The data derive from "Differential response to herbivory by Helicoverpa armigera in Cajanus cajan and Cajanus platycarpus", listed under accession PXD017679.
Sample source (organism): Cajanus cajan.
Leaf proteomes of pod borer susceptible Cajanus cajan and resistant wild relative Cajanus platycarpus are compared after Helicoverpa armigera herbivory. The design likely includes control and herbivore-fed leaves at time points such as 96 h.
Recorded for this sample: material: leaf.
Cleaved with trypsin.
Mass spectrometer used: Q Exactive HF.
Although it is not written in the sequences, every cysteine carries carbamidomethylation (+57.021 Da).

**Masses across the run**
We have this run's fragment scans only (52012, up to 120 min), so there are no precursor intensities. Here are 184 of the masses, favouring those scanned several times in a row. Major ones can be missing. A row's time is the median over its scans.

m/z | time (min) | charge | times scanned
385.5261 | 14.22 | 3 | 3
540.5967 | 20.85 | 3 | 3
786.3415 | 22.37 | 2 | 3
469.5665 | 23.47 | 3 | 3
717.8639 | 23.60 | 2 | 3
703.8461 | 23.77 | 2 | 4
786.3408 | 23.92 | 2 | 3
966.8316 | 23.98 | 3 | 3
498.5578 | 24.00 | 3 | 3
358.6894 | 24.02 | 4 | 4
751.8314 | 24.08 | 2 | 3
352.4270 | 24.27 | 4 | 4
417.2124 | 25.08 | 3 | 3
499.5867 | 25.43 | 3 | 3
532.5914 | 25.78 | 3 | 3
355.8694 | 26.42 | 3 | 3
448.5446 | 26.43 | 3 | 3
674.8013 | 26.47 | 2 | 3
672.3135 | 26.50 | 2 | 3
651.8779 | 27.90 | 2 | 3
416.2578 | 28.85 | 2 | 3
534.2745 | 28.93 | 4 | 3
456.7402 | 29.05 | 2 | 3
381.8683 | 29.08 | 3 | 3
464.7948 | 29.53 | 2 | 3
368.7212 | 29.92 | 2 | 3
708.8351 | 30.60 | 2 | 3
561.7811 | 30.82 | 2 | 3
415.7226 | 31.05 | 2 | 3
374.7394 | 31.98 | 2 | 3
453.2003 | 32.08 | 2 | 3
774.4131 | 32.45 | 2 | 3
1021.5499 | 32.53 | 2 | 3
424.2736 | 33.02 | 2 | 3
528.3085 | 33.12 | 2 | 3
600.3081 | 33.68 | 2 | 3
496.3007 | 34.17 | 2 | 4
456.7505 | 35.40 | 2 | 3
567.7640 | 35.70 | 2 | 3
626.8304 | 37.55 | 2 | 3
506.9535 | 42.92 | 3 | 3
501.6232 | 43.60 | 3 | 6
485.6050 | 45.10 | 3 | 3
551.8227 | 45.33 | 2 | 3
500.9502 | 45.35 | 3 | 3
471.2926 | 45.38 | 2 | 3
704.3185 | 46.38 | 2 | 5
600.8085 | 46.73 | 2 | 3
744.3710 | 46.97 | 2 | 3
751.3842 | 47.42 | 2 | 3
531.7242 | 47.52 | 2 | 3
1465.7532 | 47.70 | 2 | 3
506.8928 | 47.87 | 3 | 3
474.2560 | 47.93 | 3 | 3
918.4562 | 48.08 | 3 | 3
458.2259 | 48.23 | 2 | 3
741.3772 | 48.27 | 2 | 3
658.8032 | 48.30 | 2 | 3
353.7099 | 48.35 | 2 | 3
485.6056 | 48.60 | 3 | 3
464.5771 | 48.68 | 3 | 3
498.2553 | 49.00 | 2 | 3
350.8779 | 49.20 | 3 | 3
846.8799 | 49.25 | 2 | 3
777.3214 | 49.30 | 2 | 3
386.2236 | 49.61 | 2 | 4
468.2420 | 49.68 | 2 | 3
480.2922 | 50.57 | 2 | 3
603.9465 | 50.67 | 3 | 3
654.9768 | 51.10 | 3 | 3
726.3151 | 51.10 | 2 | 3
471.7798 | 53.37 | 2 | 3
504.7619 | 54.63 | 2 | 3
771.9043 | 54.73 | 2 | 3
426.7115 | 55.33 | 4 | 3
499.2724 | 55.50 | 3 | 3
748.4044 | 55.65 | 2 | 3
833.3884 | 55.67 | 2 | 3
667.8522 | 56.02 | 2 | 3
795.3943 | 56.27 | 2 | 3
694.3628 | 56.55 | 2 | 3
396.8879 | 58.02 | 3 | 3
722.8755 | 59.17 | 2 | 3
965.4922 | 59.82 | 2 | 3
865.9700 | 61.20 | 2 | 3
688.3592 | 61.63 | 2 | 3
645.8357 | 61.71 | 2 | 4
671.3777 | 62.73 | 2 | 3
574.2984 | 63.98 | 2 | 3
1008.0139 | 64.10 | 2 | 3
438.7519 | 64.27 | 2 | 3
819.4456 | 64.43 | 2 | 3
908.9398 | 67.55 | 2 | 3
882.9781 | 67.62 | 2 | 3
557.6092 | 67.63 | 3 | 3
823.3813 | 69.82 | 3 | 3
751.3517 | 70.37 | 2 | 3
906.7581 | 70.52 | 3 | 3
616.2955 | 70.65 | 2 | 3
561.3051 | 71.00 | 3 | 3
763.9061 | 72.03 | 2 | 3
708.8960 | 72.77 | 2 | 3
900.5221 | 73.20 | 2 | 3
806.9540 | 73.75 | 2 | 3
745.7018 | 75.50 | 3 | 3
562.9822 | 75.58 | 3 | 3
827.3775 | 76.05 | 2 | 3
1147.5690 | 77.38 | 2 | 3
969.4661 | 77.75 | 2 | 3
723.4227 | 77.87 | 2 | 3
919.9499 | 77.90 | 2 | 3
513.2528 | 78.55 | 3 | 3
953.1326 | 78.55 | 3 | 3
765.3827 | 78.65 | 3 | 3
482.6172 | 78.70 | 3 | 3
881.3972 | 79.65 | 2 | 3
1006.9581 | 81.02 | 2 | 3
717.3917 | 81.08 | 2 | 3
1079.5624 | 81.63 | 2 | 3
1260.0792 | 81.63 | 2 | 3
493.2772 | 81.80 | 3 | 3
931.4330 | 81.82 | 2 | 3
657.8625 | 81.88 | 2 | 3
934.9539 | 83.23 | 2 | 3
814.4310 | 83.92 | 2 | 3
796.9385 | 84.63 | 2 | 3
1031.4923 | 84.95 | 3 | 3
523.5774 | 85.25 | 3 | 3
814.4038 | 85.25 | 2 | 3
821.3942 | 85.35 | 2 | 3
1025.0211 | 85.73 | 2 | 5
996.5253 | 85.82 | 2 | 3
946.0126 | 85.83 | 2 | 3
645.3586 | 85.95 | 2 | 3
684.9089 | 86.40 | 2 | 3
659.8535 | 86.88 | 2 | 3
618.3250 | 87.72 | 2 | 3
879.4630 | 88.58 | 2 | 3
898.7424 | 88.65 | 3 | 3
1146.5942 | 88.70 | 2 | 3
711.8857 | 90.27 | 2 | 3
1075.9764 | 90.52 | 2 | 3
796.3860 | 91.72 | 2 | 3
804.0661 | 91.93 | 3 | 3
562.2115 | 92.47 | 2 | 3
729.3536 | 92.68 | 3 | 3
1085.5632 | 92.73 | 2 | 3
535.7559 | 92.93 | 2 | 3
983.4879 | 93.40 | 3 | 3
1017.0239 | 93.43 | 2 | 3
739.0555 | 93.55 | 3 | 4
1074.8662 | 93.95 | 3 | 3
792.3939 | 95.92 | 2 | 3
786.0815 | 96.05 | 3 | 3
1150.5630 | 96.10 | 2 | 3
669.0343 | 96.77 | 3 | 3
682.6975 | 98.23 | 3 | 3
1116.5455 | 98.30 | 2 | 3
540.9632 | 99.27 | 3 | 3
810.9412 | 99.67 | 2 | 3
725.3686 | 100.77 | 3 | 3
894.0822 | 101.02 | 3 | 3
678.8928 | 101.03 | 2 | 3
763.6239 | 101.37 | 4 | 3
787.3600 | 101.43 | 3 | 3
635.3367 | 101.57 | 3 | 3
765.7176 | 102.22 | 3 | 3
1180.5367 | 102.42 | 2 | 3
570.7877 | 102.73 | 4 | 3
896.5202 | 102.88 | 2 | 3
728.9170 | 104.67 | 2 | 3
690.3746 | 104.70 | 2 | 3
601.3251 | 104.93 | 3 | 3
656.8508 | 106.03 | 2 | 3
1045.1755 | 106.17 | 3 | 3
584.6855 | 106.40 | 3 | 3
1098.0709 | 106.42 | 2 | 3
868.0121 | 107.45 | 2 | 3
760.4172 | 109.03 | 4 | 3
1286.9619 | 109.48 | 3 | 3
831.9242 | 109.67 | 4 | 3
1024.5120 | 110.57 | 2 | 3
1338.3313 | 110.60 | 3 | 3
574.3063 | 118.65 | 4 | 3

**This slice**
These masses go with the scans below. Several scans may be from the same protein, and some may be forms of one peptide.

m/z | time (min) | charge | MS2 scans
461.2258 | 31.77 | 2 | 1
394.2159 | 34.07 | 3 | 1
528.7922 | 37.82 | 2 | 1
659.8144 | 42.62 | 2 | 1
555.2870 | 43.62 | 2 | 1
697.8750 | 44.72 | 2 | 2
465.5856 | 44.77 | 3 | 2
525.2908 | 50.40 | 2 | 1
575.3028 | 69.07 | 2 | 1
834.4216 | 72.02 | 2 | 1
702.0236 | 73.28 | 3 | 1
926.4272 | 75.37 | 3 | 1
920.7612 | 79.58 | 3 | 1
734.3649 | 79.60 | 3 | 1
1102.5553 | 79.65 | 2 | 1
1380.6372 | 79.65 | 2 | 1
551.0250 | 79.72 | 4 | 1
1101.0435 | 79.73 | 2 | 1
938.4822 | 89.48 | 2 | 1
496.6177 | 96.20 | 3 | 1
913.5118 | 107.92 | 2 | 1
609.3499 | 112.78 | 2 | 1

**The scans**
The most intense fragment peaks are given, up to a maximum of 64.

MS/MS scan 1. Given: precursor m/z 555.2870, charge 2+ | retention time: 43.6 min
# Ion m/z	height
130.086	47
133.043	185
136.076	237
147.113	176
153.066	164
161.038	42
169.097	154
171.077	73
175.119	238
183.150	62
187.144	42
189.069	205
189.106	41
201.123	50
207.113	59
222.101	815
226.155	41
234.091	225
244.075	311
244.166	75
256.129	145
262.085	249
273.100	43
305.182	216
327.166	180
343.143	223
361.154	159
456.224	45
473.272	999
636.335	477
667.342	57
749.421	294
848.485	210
Suggested sequence: CTVLYPASAK
Probability: 99%
Other possibilities: nothing close
Protein: Uroporphyrinogen-III synthase (KK1_019138, A0A151TBW8)
Fragment assignments: y(1)-NH3+ = 130.086 | a(1)+ = 133.043 | imm Y = 136.076 | y(1)+ = 147.113 | PA internal = 169.097 | y(2)-NH3+ = 201.123 | a(2)+ = 234.091 | b(2)-H2O+ = 244.075 | PAS internal = 256.129 | b(2)+ = 262.085 | y(3)+ = 305.182 | PASA internal = 327.166 | b(3)-H2O+ = 343.143 | b(3)+ = 361.154 | b(4)-H2O+ = 456.224 | y(5)+ = 473.272 | y(6)+ = 636.335 | y(7)+ = 749.421 | y(8)+ = 848.485

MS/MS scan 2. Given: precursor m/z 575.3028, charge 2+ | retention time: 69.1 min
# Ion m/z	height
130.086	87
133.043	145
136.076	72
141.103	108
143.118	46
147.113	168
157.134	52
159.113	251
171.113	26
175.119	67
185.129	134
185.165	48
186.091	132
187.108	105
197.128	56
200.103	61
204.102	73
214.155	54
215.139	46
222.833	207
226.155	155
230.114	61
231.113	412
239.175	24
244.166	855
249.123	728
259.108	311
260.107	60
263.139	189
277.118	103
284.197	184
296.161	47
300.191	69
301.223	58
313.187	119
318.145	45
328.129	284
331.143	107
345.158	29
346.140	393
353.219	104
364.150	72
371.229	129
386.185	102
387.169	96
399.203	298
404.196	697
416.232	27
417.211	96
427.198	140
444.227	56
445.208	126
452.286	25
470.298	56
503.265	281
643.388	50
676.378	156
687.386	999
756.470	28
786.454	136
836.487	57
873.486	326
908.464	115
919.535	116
Suggested sequence: EFSVIAVCPK
Probability: 99%
Other possibilities: nothing close
Protein: Ketol-acid reductoisomerase, chloroplastic (KK1_028645, A0A151S497)
Fragment assignments: y(1)-NH3+ = 130.086 | imm C(cam) = 133.043 | AV-CO internal = 143.118 | y(1)+ = 147.113 | IA-CO internal = 157.134 | SV-CO internal = 159.113 | AV internal = 171.113 | IA internal = 185.129 | SV internal = 187.108 | y(2)-H2O+ = 226.155 | y(2)+ = 244.166 | a(2)+ = 249.123 | b(2)-H2O+ = 259.108 | VC internal = 260.107 | b(2)+ = 277.118 | VIA internal = 284.197 | SVI internal = 300.191 | AVC internal = 331.143 | b(3)-H2O+ = 346.140 | b(3)+ = 364.150 | SVIA internal = 371.229 | y(3)-H2O+ = 386.185 | y(3)-NH3+ = 387.169 | y(3)+ = 404.196 | IAVC internal = 444.227 | b(4)-H2O+ = 445.208 | y(4)+ = 503.265 | y(6)+ = 687.386 | y(7)+ = 786.454 | y(8)+ = 873.486

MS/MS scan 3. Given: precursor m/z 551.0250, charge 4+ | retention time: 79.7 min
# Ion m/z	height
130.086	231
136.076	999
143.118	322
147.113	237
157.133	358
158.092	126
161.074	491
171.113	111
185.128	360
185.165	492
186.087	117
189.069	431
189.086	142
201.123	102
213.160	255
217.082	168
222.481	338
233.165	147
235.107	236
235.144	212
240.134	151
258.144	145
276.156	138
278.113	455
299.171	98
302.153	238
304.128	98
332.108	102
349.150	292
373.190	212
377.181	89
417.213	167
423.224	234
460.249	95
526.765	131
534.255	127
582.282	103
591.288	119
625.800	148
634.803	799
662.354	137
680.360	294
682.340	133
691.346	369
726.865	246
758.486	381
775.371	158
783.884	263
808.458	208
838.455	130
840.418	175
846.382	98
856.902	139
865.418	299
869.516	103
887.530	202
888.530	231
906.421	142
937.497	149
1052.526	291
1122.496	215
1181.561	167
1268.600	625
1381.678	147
Suggested sequence: GMLAVYNALSEDEKKEFEK
Probability: 99%
Other possibilities: nothing close
Protein: Ketol-acid reductoisomerase, chloroplastic (KK1_028645, A0A151S497)
Fragment assignments: y(1)-NH3+ = 130.086 | imm Y = 136.076 | AV-CO internal = 143.118 | y(1)+ = 147.113 | LA-CO internal = 157.133 | NA-CO internal = 158.092 | a(2)+ = 161.074 | AV internal = 171.113 | LA internal = 185.128 | NA internal = 186.087 | b(2)+ = 189.069 | SE-CO internal = 189.086 | LS internal = 201.123 | SE internal = 217.082 | y(2)-H2O+ = 258.144 | y(2)+ = 276.156 | YN internal = 278.113 | NAL internal = 299.171 | b(3)+ = 302.153 | SED internal = 332.108 | YNA internal = 349.150 | b(4)+ = 373.190 | VYN internal = 377.181 | y(3)+ = 423.224 | y(7)-H2O++ = 460.249 | y(8)++ = 526.765 | y(4)-H2O+ = 534.255 | y(9)-H2O++ = 582.282 | y(9)++ = 591.288 | y(10)-H2O++ = 625.800 | y(10)++ = 634.803 | y(5)-H2O+ = 662.354 | y(5)+ = 680.360 | y(11)-H2O++ = 682.340 | y(11)++ = 691.346 | y(12)++ = 726.865 | y(13)-NH3++ = 775.371 | y(13)++ = 783.884 | y(6)+ = 808.458 | y(14)-NH3++ = 856.902 | y(14)++ = 865.418 | y(7)+ = 937.497 | y(8)+ = 1052.526 | y(9)+ = 1181.561 | y(10)+ = 1268.600 | y(11)+ = 1381.678

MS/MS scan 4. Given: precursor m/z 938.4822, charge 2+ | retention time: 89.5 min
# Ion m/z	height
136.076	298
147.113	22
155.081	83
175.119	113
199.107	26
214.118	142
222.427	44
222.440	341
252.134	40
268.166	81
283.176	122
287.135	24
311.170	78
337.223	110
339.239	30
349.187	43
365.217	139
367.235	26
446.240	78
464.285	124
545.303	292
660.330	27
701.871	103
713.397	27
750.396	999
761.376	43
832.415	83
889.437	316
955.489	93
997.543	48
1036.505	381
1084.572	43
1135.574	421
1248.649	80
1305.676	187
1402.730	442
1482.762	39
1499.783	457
Suggested sequence: GGVYPPGIVFGATDLQER
Probability: 99%
Other possibilities: nothing close
Protein: Saccharopine dehydrogenase NADP binding domain-containing protein (KK1_038369, A0A151RCP8)
Fragment assignments: imm Y = 136.076 | PG internal = 155.081 | y(1)+ = 175.119 | b(3)+ = 214.118 | PPG internal = 252.134 | PGI internal = 268.166 | y(2)-NH3+ = 287.135 | PPGI internal = 365.217 | PGIV internal = 367.235 | PPGIV internal = 464.285 | y(4)+ = 545.303 | y(5)+ = 660.330 | y(13)++ = 701.871 | y(14)++ = 750.396 | y(6)+ = 761.376 | y(7)+ = 832.415 | y(8)+ = 889.437 | y(9)+ = 1036.505 | y(10)+ = 1135.574 | y(11)+ = 1248.649 | y(12)+ = 1305.676 | y(13)+ = 1402.730 | y(14)-NH3+ = 1482.762 | y(14)+ = 1499.783

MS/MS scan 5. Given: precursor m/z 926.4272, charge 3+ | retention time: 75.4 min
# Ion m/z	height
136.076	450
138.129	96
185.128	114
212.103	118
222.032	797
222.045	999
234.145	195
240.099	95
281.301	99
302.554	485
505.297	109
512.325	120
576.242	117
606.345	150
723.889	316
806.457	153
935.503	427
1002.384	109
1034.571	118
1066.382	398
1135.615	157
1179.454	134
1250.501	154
Suggested sequence: YTEHGM(ox)SEDLAYNNTVESITGTISK at M+1
Probability: 85%
Other possibilities: nothing close
Protein: Ketol-acid reductoisomerase, chloroplastic (KK1_028645, A0A151S497)
Fragment assignments: imm Y = 136.076 | LA internal = 185.128 | y(2)+ = 234.145 | y(5)+ = 505.297 | y(6)+ = 606.345 | y(8)+ = 806.457 | y(9)+ = 935.503 | b(9)-CH4SO+ = 1002.384 | y(10)+ = 1034.571 | b(9)+ = 1066.382 | y(11)+ = 1135.615 | b(10)+ = 1179.454 | b(11)+ = 1250.501

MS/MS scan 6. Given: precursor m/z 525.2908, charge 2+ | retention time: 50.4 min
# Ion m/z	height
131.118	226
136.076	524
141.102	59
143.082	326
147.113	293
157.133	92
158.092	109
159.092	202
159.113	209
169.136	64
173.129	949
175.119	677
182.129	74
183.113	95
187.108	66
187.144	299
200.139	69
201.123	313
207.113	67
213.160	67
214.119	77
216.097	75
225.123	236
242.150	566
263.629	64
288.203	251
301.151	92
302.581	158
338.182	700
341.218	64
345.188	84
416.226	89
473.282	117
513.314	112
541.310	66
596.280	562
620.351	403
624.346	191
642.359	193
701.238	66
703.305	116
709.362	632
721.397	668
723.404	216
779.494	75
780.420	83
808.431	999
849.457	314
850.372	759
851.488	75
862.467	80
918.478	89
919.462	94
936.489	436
Suggested sequence: LSQTFNAIR
Probability: 98%
Other possibilities: nothing close
Protein: Formyltetrahydrofolate deformylase (KK1_001586, A0A151SKJ7)
Fragment assignments: y(1)-NH3+ = 158.092 | a(2)+ = 173.129 | y(1)+ = 175.119 | b(2)-H2O+ = 183.113 | b(2)+ = 201.123 | y(2)+ = 288.203 | y(7)-H2O++ = 416.226 | y(4)+ = 473.282 | y(5)+ = 620.351 | y(6)+ = 721.397 | y(7)+ = 849.457 | y(8)-H2O+ = 918.478 | y(8)-NH3+ = 919.462 | y(8)+ = 936.489

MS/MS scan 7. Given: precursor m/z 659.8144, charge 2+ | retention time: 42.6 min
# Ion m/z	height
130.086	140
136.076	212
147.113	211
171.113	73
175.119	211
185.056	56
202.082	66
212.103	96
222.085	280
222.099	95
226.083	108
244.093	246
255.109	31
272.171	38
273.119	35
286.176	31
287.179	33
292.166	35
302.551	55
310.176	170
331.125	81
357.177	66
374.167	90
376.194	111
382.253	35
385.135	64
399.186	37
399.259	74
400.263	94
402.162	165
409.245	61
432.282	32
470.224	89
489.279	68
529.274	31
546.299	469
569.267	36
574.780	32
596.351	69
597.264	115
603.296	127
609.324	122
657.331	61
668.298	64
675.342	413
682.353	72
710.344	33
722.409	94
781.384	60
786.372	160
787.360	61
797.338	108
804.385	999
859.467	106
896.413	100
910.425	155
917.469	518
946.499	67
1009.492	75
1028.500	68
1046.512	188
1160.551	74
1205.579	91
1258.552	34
Suggested sequence: ASNEIEEGLSNR
Probability: 99%
Other possibilities: nothing close
Protein: Uroporphyrinogen-III synthase (KK1_019138, A0A151TBW8)
Fragment assignments: y(1)+ = 175.119 | SN internal = 202.082 | NE-H2O internal = 226.083 | NE internal = 244.093 | b(3)-H2O+ = 255.109 | b(3)+ = 273.119 | SNE internal = 331.125 | NEI internal = 357.177 | a(4)+ = 374.167 | y(3)+ = 376.194 | b(4)-NH3+ = 385.135 | b(4)+ = 402.162 | y(4)+ = 489.279 | y(5)-NH3+ = 529.274 | y(5)+ = 546.299 | y(6)-H2O+ = 657.331 | y(6)+ = 675.342 | y(7)-H2O+ = 786.372 | y(7)-NH3+ = 787.360 | y(7)+ = 804.385 | y(8)+ = 917.469 | y(9)-H2O+ = 1028.500 | y(9)+ = 1046.512 | y(10)+ = 1160.551
Likely interfering peptide: IGSDSHLAEVYK, charge 2, m/z 659.84; its peaks: y(1)+ = 147.113 | b(2)+ = 171.113 | y(2)+ = 310.176 | y(3)+ = 409.245 | b(6)+ = 597.264 | y(5)+ = 609.324 | b(7)+ = 710.344 | y(6)+ = 722.409 | b(8)+ = 781.384 | y(7)+ = 859.467 | b(9)+ = 910.425 | y(8)+ = 946.499 | b(10)+ = 1009.492 | y(11)+ = 1205.579

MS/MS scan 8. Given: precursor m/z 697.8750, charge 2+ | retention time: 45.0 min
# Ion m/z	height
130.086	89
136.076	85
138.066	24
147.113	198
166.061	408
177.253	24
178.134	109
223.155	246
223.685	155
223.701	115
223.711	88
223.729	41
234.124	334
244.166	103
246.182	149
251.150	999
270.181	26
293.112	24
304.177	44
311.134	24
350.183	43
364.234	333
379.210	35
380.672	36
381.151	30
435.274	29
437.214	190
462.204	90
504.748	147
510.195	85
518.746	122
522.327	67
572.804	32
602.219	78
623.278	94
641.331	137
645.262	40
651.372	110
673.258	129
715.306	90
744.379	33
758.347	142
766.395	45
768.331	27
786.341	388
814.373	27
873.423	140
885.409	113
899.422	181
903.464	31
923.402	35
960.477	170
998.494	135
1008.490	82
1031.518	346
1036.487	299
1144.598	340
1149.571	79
Suggested sequence: IHLAGHDEYIVK
Probability: 99%
Other possibilities: nothing close
Protein: Ketol-acid reductoisomerase, chloroplastic (KK1_028645, A0A151S497)
Fragment assignments: y(1)-NH3+ = 130.086 | imm Y = 136.076 | y(1)+ = 147.113 | a(2)+ = 223.155 | y(2)+ = 246.182 | b(2)+ = 251.150 | EY internal = 293.112 | b(3)+ = 364.234 | HLAG internal = 379.210 | AGHD internal = 381.151 | b(4)+ = 435.274 | b(8)++ = 437.214 | b(9)++ = 518.746 | y(4)+ = 522.327 | y(10)++ = 572.804 | y(11)++ = 641.331 | y(5)+ = 651.372 | b(7)+ = 744.379 | y(6)+ = 766.395 | b(8)+ = 873.423 | y(7)+ = 903.464 | y(8)+ = 960.477 | a(9)+ = 1008.490 | y(9)+ = 1031.518 | b(9)+ = 1036.487 | y(10)+ = 1144.598 | b(10)+ = 1149.571

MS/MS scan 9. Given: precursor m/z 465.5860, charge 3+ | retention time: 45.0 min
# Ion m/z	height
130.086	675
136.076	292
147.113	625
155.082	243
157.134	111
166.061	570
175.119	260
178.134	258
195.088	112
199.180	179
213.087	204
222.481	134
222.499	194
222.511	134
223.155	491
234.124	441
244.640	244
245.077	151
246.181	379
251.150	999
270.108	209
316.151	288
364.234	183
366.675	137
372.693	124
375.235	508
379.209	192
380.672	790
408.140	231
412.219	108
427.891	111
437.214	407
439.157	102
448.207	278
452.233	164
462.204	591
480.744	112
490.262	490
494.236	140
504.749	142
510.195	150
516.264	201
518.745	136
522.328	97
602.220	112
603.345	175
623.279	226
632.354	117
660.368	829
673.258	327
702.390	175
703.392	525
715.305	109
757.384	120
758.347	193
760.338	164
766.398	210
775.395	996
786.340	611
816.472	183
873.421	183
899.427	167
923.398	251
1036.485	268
The same neutral mass as scan 8, at another charge and at about the same time. Shared peaks include scan 8's b(8)+, b(8)++, b(9)+, b(9)++, y(1)+, y(2)+, y(4)+ and y(6)+.
Suggested sequence: IHLAGHDEYIVK
Probability: 99%
Other possibilities: nothing close
Protein: Ketol-acid reductoisomerase, chloroplastic (KK1_028645, A0A151S497)
Fragment assignments: y(1)-NH3+ = 130.086 | imm Y = 136.076 | y(1)+ = 147.113 | a(2)+ = 223.155 | y(2)+ = 246.181 | b(2)+ = 251.150 | b(3)+ = 364.234 | b(7)++ = 372.693 | HLAG internal = 379.209 | DEY internal = 408.140 | y(11)+++ = 427.891 | b(8)++ = 437.214 | GHDE internal = 439.157 | y(7)++ = 452.233 | y(8)++ = 480.744 | y(9)++ = 516.264 | b(9)++ = 518.745 | y(4)+ = 522.328 | y(6)+ = 766.398 | b(8)+ = 873.421 | b(9)+ = 1036.485

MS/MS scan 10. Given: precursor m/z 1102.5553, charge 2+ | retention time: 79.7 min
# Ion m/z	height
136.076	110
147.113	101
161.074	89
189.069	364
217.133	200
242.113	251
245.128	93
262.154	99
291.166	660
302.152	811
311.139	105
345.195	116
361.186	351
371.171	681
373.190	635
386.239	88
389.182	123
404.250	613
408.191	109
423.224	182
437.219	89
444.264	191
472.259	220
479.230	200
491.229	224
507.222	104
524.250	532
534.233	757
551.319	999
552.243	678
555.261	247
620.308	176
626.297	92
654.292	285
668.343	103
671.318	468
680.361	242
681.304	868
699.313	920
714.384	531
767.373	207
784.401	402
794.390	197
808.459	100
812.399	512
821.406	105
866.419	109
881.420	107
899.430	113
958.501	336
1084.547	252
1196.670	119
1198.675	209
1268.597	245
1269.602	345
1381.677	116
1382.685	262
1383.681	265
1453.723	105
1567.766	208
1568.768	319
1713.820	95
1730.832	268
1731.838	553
Suggested sequence: GMLAVYNALSEDEKKEFEK at M+3
Probability: 50%
Other possibilities: GMLAVYN(deam)ALSEDEKKEFEK at M+2 (confidence 35%)
Deamidation and a 13C precursor both add about 1 Da.
Protein: Ketol-acid reductoisomerase, chloroplastic (KK1_028645, A0A151S497)
Fragment assignments, taking the likeliest candidate: imm Y = 136.076 | y(1)+ = 147.113 | a(2)+ = 161.074 | b(2)+ = 189.069 | b(3)+ = 302.152 | a(4)+ = 345.195 | b(4)+ = 373.190 | y(3)+ = 423.224 | a(5)+ = 444.264 | b(5)+ = 472.259 | y(5)+ = 680.361 | y(6)+ = 808.459 | b(16)-NH3++ = 881.420 | y(10)+ = 1268.597 | y(10)+ isotope = 1269.602 | y(11)+ = 1381.677 | y(11)+ isotope = 1382.685 | y(11)+ 2nd isotope = 1383.681

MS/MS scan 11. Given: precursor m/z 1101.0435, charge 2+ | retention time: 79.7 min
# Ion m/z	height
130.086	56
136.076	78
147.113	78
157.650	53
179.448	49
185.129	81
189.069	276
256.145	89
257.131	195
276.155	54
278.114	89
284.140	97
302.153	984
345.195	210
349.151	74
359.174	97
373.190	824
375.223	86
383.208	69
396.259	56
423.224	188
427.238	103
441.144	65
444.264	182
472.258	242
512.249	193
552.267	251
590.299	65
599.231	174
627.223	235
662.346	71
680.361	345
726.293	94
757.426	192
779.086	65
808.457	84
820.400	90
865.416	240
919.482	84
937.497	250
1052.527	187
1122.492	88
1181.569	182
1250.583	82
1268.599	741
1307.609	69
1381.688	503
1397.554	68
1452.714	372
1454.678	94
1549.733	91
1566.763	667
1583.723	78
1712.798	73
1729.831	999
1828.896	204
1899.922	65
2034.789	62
Same neutral mass as scan 3, at another charge and at about the same time. Shared peaks include scan 3's y(5)+, y(6)+, y(7)+, y(8)+, y(9)+, y(10)+, y(11)+ and y(14)++.
Suggested sequence: GMLAVYNALSEDEKKEFEK
Probability: 99%
Other possibilities: nothing close
Protein: Ketol-acid reductoisomerase, chloroplastic (KK1_028645, A0A151S497)
Fragment assignments: y(1)-NH3+ = 130.086 | imm Y = 136.076 | y(1)+ = 147.113 | LA internal = 185.129 | b(2)+ = 189.069 | y(2)+ = 276.155 | YN internal = 278.114 | b(3)-H2O+ = 284.140 | b(3)+ = 302.153 | a(4)+ = 345.195 | YNA internal = 349.151 | b(4)+ = 373.190 | y(3)+ = 423.224 | a(5)+ = 444.264 | b(5)+ = 472.258 | y(4)+ = 552.267 | y(5)-H2O+ = 662.346 | y(5)+ = 680.361 | y(6)+ = 808.457 | b(8)+ = 820.400 | y(14)++ = 865.416 | y(7)-H2O+ = 919.482 | y(7)+ = 937.497 | y(8)+ = 1052.527 | y(9)+ = 1181.569 | y(10)-H2O+ = 1250.583 | y(10)+ = 1268.599 | y(11)+ = 1381.688 | y(12)+ = 1452.714 | y(13)-NH3+ = 1549.733 | y(13)+ = 1566.763 | y(14)-NH3+ = 1712.798 | y(14)+ = 1729.831 | y(15)+ = 1828.896 | y(16)+ = 1899.922

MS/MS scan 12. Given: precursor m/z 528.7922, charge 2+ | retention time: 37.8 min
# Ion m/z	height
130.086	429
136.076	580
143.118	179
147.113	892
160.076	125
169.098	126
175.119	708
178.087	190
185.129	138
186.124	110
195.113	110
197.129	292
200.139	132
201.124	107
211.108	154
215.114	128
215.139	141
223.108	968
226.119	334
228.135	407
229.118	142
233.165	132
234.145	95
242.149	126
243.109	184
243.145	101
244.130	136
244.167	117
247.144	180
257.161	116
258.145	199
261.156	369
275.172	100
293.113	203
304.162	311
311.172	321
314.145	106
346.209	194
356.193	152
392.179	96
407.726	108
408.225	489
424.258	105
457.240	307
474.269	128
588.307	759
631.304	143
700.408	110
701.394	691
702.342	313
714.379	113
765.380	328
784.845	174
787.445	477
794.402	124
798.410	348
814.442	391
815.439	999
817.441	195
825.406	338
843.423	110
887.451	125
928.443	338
Suggested sequence: AGLNLNQAQK
Probability: 99%
Other possibilities: nothing close
Protein: Uncharacterized protein At5g03900 family (KK1_040879, A0A151R5Z6)
Fragment assignments: y(1)-NH3+ = 130.086 | y(1)+ = 147.113 | b(3)+ = 242.149 | y(2)-H2O+ = 257.161 | y(2)-NH3+ = 258.145 | y(2)+ = 275.172 | NQA internal = 314.145 | y(3)+ = 346.209 | b(4)+ = 356.193 | y(7)++ = 408.225 | y(4)-NH3+ = 457.240 | y(4)+ = 474.269 | y(5)+ = 588.307 | y(6)+ = 701.394 | y(7)-NH3+ = 798.410 | y(7)+ = 815.439

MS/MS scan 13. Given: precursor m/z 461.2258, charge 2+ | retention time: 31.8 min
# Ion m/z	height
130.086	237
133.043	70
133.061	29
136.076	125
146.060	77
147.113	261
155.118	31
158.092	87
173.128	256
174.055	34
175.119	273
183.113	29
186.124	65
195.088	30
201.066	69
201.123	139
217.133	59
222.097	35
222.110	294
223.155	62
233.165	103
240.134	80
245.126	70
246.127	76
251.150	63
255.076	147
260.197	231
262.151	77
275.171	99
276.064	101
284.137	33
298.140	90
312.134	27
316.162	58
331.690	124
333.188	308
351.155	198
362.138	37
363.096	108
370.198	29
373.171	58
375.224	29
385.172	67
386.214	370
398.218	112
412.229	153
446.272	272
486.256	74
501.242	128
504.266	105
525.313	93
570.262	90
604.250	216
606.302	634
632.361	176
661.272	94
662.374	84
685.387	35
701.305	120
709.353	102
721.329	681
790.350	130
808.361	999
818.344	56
Suggested sequence: LSDCIASR
Probability: 99%
Other possibilities: nothing close
Protein: Formyltetrahydrofolate deformylase (KK1_001586, A0A151SKJ7)
Fragment assignments: imm C(cam) = 133.043 | y(1)-NH3+ = 158.092 | a(2)+ = 173.128 | y(1)+ = 175.119 | b(2)-H2O+ = 183.113 | b(2)+ = 201.123 | y(2)-NH3+ = 245.126 | y(2)+ = 262.151 | DC internal = 276.064 | b(3)-H2O+ = 298.140 | y(3)-NH3+ = 316.162 | y(3)+ = 333.188 | SDC internal = 363.096 | y(4)+ = 446.272 | y(5)+ = 606.302 | y(6)+ = 721.329 | y(7)-H2O+ = 790.350 | y(7)+ = 808.361

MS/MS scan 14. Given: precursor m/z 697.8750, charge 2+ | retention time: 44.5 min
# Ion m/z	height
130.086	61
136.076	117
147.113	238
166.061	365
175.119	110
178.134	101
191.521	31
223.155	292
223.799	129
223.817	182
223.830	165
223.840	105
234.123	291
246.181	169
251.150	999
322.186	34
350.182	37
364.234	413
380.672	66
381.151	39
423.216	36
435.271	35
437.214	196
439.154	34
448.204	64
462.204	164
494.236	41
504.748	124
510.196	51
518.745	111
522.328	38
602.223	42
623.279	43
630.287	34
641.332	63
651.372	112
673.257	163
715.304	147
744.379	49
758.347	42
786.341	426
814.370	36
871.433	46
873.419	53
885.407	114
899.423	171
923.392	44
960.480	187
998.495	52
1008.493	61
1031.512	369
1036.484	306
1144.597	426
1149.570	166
The same precursor as scan 8. Recurring here: that scan's y(1)+, y(2)+, y(4)+, y(5)+, y(8)+, y(9)+, y(10)+ and y(11)++.
Suggested sequence: IHLAGHDEYIVK
Probability: 99%
Other possibilities: nothing close
Protein: Ketol-acid reductoisomerase, chloroplastic (KK1_028645, A0A151S497)
Fragment assignments: y(1)-NH3+ = 130.086 | imm Y = 136.076 | y(1)+ = 147.113 | a(2)+ = 223.155 | y(2)+ = 246.181 | b(2)+ = 251.150 | HLA internal = 322.186 | b(3)+ = 364.234 | AGHD internal = 381.151 | b(4)+ = 435.271 | b(8)++ = 437.214 | GHDE internal = 439.154 | b(9)++ = 518.745 | y(4)+ = 522.328 | y(11)++ = 641.332 | y(5)+ = 651.372 | b(7)+ = 744.379 | b(8)+ = 873.419 | y(8)+ = 960.480 | a(9)+ = 1008.493 | y(9)+ = 1031.512 | b(9)+ = 1036.484 | y(10)+ = 1144.597 | b(10)+ = 1149.570

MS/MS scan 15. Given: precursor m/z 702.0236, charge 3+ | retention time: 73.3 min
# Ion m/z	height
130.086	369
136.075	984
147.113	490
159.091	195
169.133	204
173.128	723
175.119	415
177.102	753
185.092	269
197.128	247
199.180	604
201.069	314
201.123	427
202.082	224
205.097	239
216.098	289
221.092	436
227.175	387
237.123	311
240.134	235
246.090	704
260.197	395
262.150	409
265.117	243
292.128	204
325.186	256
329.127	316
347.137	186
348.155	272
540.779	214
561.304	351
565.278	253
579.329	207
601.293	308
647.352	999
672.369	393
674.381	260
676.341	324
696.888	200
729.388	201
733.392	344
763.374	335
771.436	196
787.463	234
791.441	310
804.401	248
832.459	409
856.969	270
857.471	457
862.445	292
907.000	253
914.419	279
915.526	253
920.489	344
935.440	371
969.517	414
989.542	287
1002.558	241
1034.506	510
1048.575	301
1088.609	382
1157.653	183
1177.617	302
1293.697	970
Suggested sequence: MNTYTTVPVQHVDQMVLK
Probability: 99%
Other possibilities: nothing close
Protein: Uroporphyrinogen-III synthase (KK1_019138, A0A151TBW8)
Fragment assignments: y(1)-NH3+ = 130.086 | imm Y = 136.075 | y(1)+ = 147.113 | b(2)+ = 246.090 | y(2)+ = 260.197 | PVQ internal = 325.186 | b(3)-H2O+ = 329.127 | b(3)+ = 347.137 | y(9)-NH3++ = 540.779 | y(11)++ = 647.352 | PVQHVD internal = 676.341 | y(12)++ = 696.888 | y(6)+ = 733.392 | y(7)+ = 832.459 | b(16)-NH3++ = 914.419 | y(8)+ = 969.517 | y(11)+ = 1293.697

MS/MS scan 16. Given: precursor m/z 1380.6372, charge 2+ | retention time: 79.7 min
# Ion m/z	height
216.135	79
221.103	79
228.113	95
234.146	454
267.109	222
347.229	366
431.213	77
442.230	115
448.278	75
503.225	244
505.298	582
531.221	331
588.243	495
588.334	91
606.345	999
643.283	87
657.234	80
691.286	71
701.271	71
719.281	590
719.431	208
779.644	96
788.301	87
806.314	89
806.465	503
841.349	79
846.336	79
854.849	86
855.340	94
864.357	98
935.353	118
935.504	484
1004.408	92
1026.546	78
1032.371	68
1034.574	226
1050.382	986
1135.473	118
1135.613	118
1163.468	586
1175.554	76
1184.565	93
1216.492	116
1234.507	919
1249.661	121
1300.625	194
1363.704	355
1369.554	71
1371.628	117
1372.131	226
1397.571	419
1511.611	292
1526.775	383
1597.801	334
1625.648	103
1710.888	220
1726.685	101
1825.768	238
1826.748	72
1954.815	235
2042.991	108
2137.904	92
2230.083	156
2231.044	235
Suggested sequence: YTEHGMSEDLAYNNTVESITGTISK
Probability: 99%
Other possibilities: nothing close
Protein: Ketol-acid reductoisomerase, chloroplastic (KK1_028645, A0A151S497)
Fragment assignments: y(2)-H2O+ = 216.135 | y(2)+ = 234.146 | EH internal = 267.109 | y(3)+ = 347.229 | ESIT internal = 431.213 | y(4)+ = 448.278 | a(4)+ = 503.225 | y(5)+ = 505.298 | b(4)+ = 531.221 | b(5)+ = 588.243 | y(6)-H2O+ = 588.334 | y(6)+ = 606.345 | a(6)+ = 691.286 | b(6)-H2O+ = 701.271 | b(6)+ = 719.281 | y(7)+ = 719.431 | b(7)-H2O+ = 788.301 | b(7)+ = 806.314 | y(8)+ = 806.465 | b(15)-H2O++ = 854.849 | b(15)-NH3++ = 855.340 | b(8)+ = 935.353 | y(9)+ = 935.504 | b(9)-H2O+ = 1032.371 | y(10)+ = 1034.574 | b(9)+ = 1050.382 | a(10)+ = 1135.473 | y(11)+ = 1135.613 | b(10)+ = 1163.468 | y(22)-NH3++ = 1175.554 | b(11)-H2O+ = 1216.492 | b(11)+ = 1234.507 | y(12)+ = 1249.661 | y(13)+ = 1363.704 | precursor-H2O++ = 1371.628 | precursor-NH3++ = 1372.131 | b(12)+ = 1397.571 | b(13)+ = 1511.611 | y(14)+ = 1526.775 | y(15)+ = 1597.801 | b(14)+ = 1625.648 | y(16)+ = 1710.888 | b(15)+ = 1726.685 | b(16)+ = 1825.768 | b(17)+ = 1954.815 | b(19)-NH3+ = 2137.904

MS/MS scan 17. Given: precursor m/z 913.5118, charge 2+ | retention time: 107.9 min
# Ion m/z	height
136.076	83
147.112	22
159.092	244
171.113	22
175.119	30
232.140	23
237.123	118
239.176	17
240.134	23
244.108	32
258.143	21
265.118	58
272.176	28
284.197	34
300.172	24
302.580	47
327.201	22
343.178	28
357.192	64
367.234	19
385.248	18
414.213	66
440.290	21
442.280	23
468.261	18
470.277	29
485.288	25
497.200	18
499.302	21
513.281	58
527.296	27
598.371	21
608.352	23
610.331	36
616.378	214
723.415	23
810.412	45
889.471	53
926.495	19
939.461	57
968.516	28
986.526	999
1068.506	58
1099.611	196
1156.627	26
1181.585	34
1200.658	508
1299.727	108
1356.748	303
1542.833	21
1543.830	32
Suggested sequence: IGLWGVTLPSADATLVGR
Probability: 99%
Other possibilities: nothing close
Protein: Saccharopine dehydrogenase NADP binding domain-containing protein (KK1_038369, A0A151RCP8)
Fragment assignments: imm W = 159.092 | b(2)+ = 171.113 | y(1)+ = 175.119 | y(2)+ = 232.140 | GVT-H2O internal = 240.134 | WG internal = 244.108 | GVT internal = 258.143 | LW-CO internal = 272.176 | b(3)+ = 284.197 | LW internal = 300.172 | WGV internal = 343.178 | GLW internal = 357.192 | GLWG internal = 414.213 | a(4)+ = 442.280 | b(4)+ = 470.277 | a(5)+ = 499.302 | b(5)+ = 527.296 | y(6)-H2O+ = 598.371 | b(6)-H2O+ = 608.352 | y(6)+ = 616.378 | y(9)+ = 889.471 | y(10)-H2O+ = 968.516 | y(10)+ = 986.526 | y(11)+ = 1099.611 | y(12)+ = 1200.658 | y(13)+ = 1299.727 | y(14)+ = 1356.748 | y(15)+ = 1542.833 | y(15)+ isotope = 1543.830

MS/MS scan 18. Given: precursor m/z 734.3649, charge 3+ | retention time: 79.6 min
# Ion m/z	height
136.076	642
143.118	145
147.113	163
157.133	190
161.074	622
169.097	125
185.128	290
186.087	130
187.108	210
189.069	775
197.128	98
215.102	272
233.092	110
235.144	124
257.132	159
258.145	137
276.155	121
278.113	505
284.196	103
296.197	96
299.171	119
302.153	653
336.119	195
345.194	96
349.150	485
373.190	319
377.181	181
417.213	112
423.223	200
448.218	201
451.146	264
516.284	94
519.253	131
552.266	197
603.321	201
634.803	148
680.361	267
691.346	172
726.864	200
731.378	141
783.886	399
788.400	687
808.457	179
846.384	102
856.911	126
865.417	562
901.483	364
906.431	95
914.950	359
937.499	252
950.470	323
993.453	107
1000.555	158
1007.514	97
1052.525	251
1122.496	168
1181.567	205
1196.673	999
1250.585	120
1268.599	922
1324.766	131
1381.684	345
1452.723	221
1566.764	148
The same neutral mass as scan 11, at another charge and at about the same time. The peaks in common include scan 11's y(7)+, y(8)+, y(9)+, y(10)+, y(11)+, y(12)+, y(13)+ and y(14)++.
Suggested sequence: GMLAVYNALSEDEKKEFEK
Probability: 99%
Other possibilities: nothing close
Protein: Ketol-acid reductoisomerase, chloroplastic (KK1_028645, A0A151S497)
Fragment assignments: imm Y = 136.076 | y(1)+ = 147.113 | LA-CO internal = 157.133 | a(2)+ = 161.074 | LA internal = 185.128 | NA internal = 186.087 | b(2)+ = 189.069 | y(2)-H2O+ = 258.145 | y(2)+ = 276.155 | YN internal = 278.113 | LAV internal = 284.196 | NAL internal = 299.171 | b(3)+ = 302.153 | a(4)+ = 345.194 | YNA internal = 349.150 | b(4)+ = 373.190 | VYN internal = 377.181 | y(3)+ = 423.223 | AVYN internal = 448.218 | y(4)+ = 552.266 | y(10)++ = 634.803 | y(5)+ = 680.361 | y(11)++ = 691.346 | y(12)++ = 726.864 | y(13)++ = 783.886 | y(6)+ = 808.457 | y(14)-NH3++ = 856.911 | y(14)++ = 865.417 | y(15)-NH3++ = 906.431 | y(15)++ = 914.950 | y(7)+ = 937.499 | y(16)++ = 950.470 | y(8)+ = 1052.525 | y(9)+ = 1181.567 | y(10)-H2O+ = 1250.585 | y(10)+ = 1268.599 | y(11)+ = 1381.684 | y(12)+ = 1452.723 | y(13)+ = 1566.764

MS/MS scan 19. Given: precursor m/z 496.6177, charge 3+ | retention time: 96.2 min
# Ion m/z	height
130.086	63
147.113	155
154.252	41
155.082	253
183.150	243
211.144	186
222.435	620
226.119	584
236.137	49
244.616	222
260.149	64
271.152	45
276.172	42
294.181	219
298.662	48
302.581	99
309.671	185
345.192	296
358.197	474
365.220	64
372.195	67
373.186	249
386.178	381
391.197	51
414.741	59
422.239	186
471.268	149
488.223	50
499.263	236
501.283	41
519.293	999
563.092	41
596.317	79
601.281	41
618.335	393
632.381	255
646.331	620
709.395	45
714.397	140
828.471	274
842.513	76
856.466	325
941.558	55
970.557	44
Suggested sequence: GGRDLFPLLPGAFK
Probability: 99%
Other possibilities: nothing close
Protein: Ketol-acid reductoisomerase, chloroplastic (KK1_028645, A0A151S497)
Fragment assignments: y(1)-NH3+ = 130.086 | y(1)+ = 147.113 | PG internal = 155.082 | PL-CO internal = 183.150 | PL internal = 211.144 | PGA internal = 226.119 | y(5)++ = 260.149 | b(3)+ = 271.152 | y(2)-H2O+ = 276.172 | y(2)+ = 294.181 | y(3)+ = 365.220 | b(7)++ = 372.195 | PGAF internal = 373.186 | b(4)+ = 386.178 | y(4)+ = 422.239 | a(5)+ = 471.268 | b(5)+ = 499.263 | y(5)+ = 519.293 | a(6)+ = 618.335 | y(6)+ = 632.381 | b(6)+ = 646.331 | a(8)+ = 828.471 | y(8)+ = 842.513 | b(8)+ = 856.466

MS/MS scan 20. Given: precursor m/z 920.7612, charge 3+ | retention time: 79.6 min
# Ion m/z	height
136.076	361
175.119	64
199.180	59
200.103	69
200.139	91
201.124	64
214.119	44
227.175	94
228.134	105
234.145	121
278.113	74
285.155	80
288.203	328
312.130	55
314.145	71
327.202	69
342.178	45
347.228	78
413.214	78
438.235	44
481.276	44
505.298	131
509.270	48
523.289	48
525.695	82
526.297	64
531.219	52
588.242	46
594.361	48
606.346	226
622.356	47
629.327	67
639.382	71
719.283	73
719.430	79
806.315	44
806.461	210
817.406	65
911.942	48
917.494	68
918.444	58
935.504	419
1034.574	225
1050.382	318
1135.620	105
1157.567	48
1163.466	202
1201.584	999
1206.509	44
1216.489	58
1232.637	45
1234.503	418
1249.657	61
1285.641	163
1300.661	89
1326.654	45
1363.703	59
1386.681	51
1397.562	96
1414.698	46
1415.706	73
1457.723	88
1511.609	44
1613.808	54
The same neutral mass as scan 16, at another charge and at about the same time. Recurring here: scan 16's y(6)+, y(7)+, y(8)+, y(9)+, y(10)+, y(11)+, y(12)+ and y(13)+.
Suggested sequence: YTEHGMSEDLAYNNTVESITGTISK
Probability: 99%
Other possibilities: nothing close
Protein: Ketol-acid reductoisomerase, chloroplastic (KK1_028645, A0A151S497)
Fragment assignments: imm Y = 136.076 | TV internal = 201.124 | y(2)+ = 234.145 | YN internal = 278.113 | y(3)+ = 347.228 | y(5)+ = 505.298 | b(9)++ = 525.695 | b(4)+ = 531.219 | b(5)+ = 588.242 | y(6)+ = 606.346 | b(6)+ = 719.283 | y(7)+ = 719.430 | b(7)+ = 806.315 | y(8)+ = 806.461 | y(9)-H2O+ = 917.494 | y(9)+ = 935.504 | y(10)+ = 1034.574 | b(9)+ = 1050.382 | y(11)+ = 1135.620 | b(10)+ = 1163.466 | a(11)+ = 1206.509 | b(11)-H2O+ = 1216.489 | y(12)-NH3+ = 1232.637 | b(11)+ = 1234.503 | y(12)+ = 1249.657 | y(13)+ = 1363.703 | b(12)+ = 1397.562 | b(13)+ = 1511.609
Likely interfering peptide: LLAQNVPWTSTPEDIR, charge 2, m/z 920.48; its peaks: y(1)+ = 175.119 | b(2)+ = 227.175 | y(2)+ = 288.203 | y(5)+ = 629.327 | b(6)+ = 639.382 | y(7)+ = 817.406 | y(10)+ = 1201.584 | y(11)+ = 1300.661 | y(12)+ = 1414.698

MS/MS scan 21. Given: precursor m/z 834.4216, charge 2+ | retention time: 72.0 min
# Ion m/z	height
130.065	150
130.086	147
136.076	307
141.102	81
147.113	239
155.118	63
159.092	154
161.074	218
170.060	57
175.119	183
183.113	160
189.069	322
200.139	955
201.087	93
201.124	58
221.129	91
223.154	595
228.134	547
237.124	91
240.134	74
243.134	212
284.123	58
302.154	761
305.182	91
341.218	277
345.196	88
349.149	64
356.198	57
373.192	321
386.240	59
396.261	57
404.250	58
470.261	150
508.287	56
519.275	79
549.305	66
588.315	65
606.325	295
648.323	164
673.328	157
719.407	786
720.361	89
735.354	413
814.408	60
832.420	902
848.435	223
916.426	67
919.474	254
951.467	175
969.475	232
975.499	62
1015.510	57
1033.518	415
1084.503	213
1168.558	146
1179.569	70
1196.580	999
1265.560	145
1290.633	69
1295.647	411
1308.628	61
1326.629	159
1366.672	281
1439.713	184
Against scan 3, this peptide measures about 533.24 Da lighter. Recurring here: that scan's b(2)+, b(3)+, b(4)+ and y(1)+. Shifted by that mass: that scan's y(7)+ to 404.250 (y(3)+ here), y(8)+ to 519.275 (y(4)+ here), y(9)+ to 648.323 (y(5)+ here), y(10)+ to 735.354 (y(6)+ here), y(11)+ to 848.435 (y(7)+ here).
Suggested sequence: GMLAVYNALSEDEKK
Probability: 99%
Other possibilities: nothing close
Protein: Ketol-acid reductoisomerase, chloroplastic (KK1_028645, A0A151S497)
Fragment assignments: y(1)-NH3+ = 130.086 | imm Y = 136.076 | y(1)+ = 147.113 | a(2)+ = 161.074 | LS-H2O internal = 183.113 | b(2)+ = 189.069 | LS internal = 201.124 | b(3)+ = 302.154 | a(4)+ = 345.196 | YNA internal = 349.149 | b(4)+ = 373.192 | y(3)-H2O+ = 386.240 | y(3)+ = 404.250 | y(4)+ = 519.275 | y(5)+ = 648.323 | y(6)+ = 735.354 | y(7)+ = 848.435 | y(8)+ = 919.474 | y(9)-H2O+ = 1015.510 | y(9)+ = 1033.518 | y(10)+ = 1196.580 | y(11)+ = 1295.647 | y(12)+ = 1366.672

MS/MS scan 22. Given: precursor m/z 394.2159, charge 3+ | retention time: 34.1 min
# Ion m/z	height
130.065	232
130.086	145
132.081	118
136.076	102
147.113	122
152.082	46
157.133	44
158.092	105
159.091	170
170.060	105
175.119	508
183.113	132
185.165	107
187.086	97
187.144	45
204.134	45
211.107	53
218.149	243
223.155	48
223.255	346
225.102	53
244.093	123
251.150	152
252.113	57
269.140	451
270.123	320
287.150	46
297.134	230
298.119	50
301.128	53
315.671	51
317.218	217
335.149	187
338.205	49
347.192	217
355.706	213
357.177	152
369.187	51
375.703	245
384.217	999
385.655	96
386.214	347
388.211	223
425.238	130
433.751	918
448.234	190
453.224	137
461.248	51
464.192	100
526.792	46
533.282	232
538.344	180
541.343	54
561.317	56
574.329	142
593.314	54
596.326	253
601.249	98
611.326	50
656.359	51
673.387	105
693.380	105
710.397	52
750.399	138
Suggested sequence: QWVGPARPNR
Probability: 99%
Other possibilities: nothing close
Protein: Saccharopine dehydrogenase NADP binding domain-containing protein (KK1_038369, A0A151RCP8)
Fragment assignments: y(1)-NH3+ = 158.092 | imm W = 159.091 | y(1)+ = 175.119 | a(2)+ = 287.150 | b(2)-H2O+ = 297.134 | b(2)-NH3+ = 298.119 | y(6)-NH3++ = 347.192 | y(6)++ = 355.706 | y(3)-NH3+ = 369.187 | y(7)-NH3++ = 375.703 | y(7)++ = 384.217 | y(3)+ = 386.214 | precursor-H2O+++ = 388.211 | y(8)-NH3++ = 425.238 | y(8)++ = 433.751 | b(4)-H2O+ = 453.224 | y(9)++ = 526.792 | y(5)-NH3+ = 596.326 | y(6)-NH3+ = 693.380 | y(7)-NH3+ = 750.399

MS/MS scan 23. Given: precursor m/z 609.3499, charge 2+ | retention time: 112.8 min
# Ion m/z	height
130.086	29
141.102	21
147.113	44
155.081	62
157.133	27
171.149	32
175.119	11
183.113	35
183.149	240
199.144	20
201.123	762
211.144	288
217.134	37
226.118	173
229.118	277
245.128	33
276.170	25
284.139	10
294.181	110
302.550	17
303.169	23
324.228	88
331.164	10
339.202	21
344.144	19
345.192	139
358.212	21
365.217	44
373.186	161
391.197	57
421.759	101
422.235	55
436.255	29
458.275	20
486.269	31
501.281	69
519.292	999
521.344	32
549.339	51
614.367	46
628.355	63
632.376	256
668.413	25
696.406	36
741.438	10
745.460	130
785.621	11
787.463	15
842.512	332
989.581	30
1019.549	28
Against scan 19, this peptide measures about 270.15 Da lighter. Shared peaks include that scan's y(1)+, y(2)+, y(3)+, y(4)+, y(5)+, y(6)+ and y(8)+. Moved by the same mass: scan 19's b(5)+ to 229.118 (b(2)+ here).
Suggested sequence: DLFPLLPGAFK
Probability: 99%
Other possibilities: nothing close
Protein: Ketol-acid reductoisomerase, chloroplastic (KK1_028645, A0A151S497)
Fragment assignments: y(1)-NH3+ = 130.086 | y(1)+ = 147.113 | PG internal = 155.081 | PL-CO internal = 183.149 | a(2)+ = 201.123 | PL internal = 211.144 | FP-CO internal = 217.134 | PGA internal = 226.118 | b(2)+ = 229.118 | FP internal = 245.128 | y(2)-H2O+ = 276.170 | y(2)+ = 294.181 | PLL internal = 324.228 | LPGA internal = 339.202 | LFP internal = 358.212 | y(3)+ = 365.217 | PGAF internal = 373.186 | y(8)++ = 421.759 | y(4)+ = 422.235 | y(5)+ = 519.292 | PLLPGA internal = 549.339 | y(6)+ = 632.376 | y(7)+ = 745.460 | y(8)+ = 842.512 | y(9)+ = 989.581

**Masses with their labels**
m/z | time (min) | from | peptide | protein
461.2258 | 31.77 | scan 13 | LSDCIASR | Formyltetrahydrofolate deformylase (A0A151SKJ7)
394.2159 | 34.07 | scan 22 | QWVGPARPNR | Saccharopine dehydrogenase NADP binding domain-containing protein (A0A151RCP8)
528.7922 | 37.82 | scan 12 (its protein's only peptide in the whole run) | AGLNLNQAQK | Uncharacterized protein At5g03900 family (A0A151R5Z6) (rests on one peptide)
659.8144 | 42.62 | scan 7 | ASNEIEEGLSNR | Uroporphyrinogen-III synthase (A0A151TBW8)
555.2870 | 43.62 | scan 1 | CTVLYPASAK | Uroporphyrinogen-III synthase (A0A151TBW8)
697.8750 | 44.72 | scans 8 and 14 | IHLAGHDEYIVK | Ketol-acid reductoisomerase, chloroplastic (A0A151S497)
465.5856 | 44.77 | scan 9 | IHLAGHDEYIVK | Ketol-acid reductoisomerase, chloroplastic (A0A151S497)
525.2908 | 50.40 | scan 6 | LSQTFNAIR | Formyltetrahydrofolate deformylase (A0A151SKJ7)
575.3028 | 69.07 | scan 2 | EFSVIAVCPK | Ketol-acid reductoisomerase, chloroplastic (A0A151S497)
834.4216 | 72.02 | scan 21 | GMLAVYNALSEDEKK | Ketol-acid reductoisomerase, chloroplastic (A0A151S497)
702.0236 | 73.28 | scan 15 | MNTYTTVPVQHVDQMVLK | Uroporphyrinogen-III synthase (A0A151TBW8)
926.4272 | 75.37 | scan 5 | YTEHGM(ox)SEDLAYNNTVESITGTISK at M+1 | Ketol-acid reductoisomerase, chloroplastic (A0A151S497)
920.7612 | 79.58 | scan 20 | YTEHGMSEDLAYNNTVESITGTISK | Ketol-acid reductoisomerase, chloroplastic (A0A151S497)
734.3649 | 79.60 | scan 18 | GMLAVYNALSEDEKKEFEK | Ketol-acid reductoisomerase, chloroplastic (A0A151S497)
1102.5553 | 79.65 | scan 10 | GMLAVYNALSEDEKKEFEK at M+3 (uncertain) | Ketol-acid reductoisomerase, chloroplastic (A0A151S497)
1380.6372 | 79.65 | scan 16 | YTEHGMSEDLAYNNTVESITGTISK | Ketol-acid reductoisomerase, chloroplastic (A0A151S497)
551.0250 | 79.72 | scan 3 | GMLAVYNALSEDEKKEFEK | Ketol-acid reductoisomerase, chloroplastic (A0A151S497)
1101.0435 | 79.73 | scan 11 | GMLAVYNALSEDEKKEFEK | Ketol-acid reductoisomerase, chloroplastic (A0A151S497)
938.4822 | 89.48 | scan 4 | GGVYPPGIVFGATDLQER | Saccharopine dehydrogenase NADP binding domain-containing protein (A0A151RCP8)
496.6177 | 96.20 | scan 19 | GGRDLFPLLPGAFK | Ketol-acid reductoisomerase, chloroplastic (A0A151S497)
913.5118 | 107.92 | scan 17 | IGLWGVTLPSADATLVGR | Saccharopine dehydrogenase NADP binding domain-containing protein (A0A151RCP8)
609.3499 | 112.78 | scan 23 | DLFPLLPGAFK | Ketol-acid reductoisomerase, chloroplastic (A0A151S497)

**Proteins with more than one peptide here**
- Scans 1, 7 and 15: 3 peptides of Uroporphyrinogen-III synthase (KK1_019138, A0A151TBW8). These scans cover residues 176-197 and 204-221 of its 299 residues.
- Scans 2, 3, 5, 8, 9, 10, 11, 14, 16, 18, 19, 20, 21 and 23: 7 peptides of Ketol-acid reductoisomerase, chloroplastic (KK1_028645, A0A151S497). These scans cover residues 76-101, 221-230, 317-341 and 347-365 of its 576 residues.
- Scans 4, 17 and 22: 3 peptides of Saccharopine dehydrogenase NADP binding domain-containing protein (KK1_038369, A0A151RCP8). These scans cover residues 150-159, 220-237 and 373-390 of its 408 residues.
- Scans 6 and 13: 2 peptides of Formyltetrahydrofolate deformylase (KK1_001586, A0A151SKJ7). These scans cover residues 51-58 and 101-109 of its 318 residues.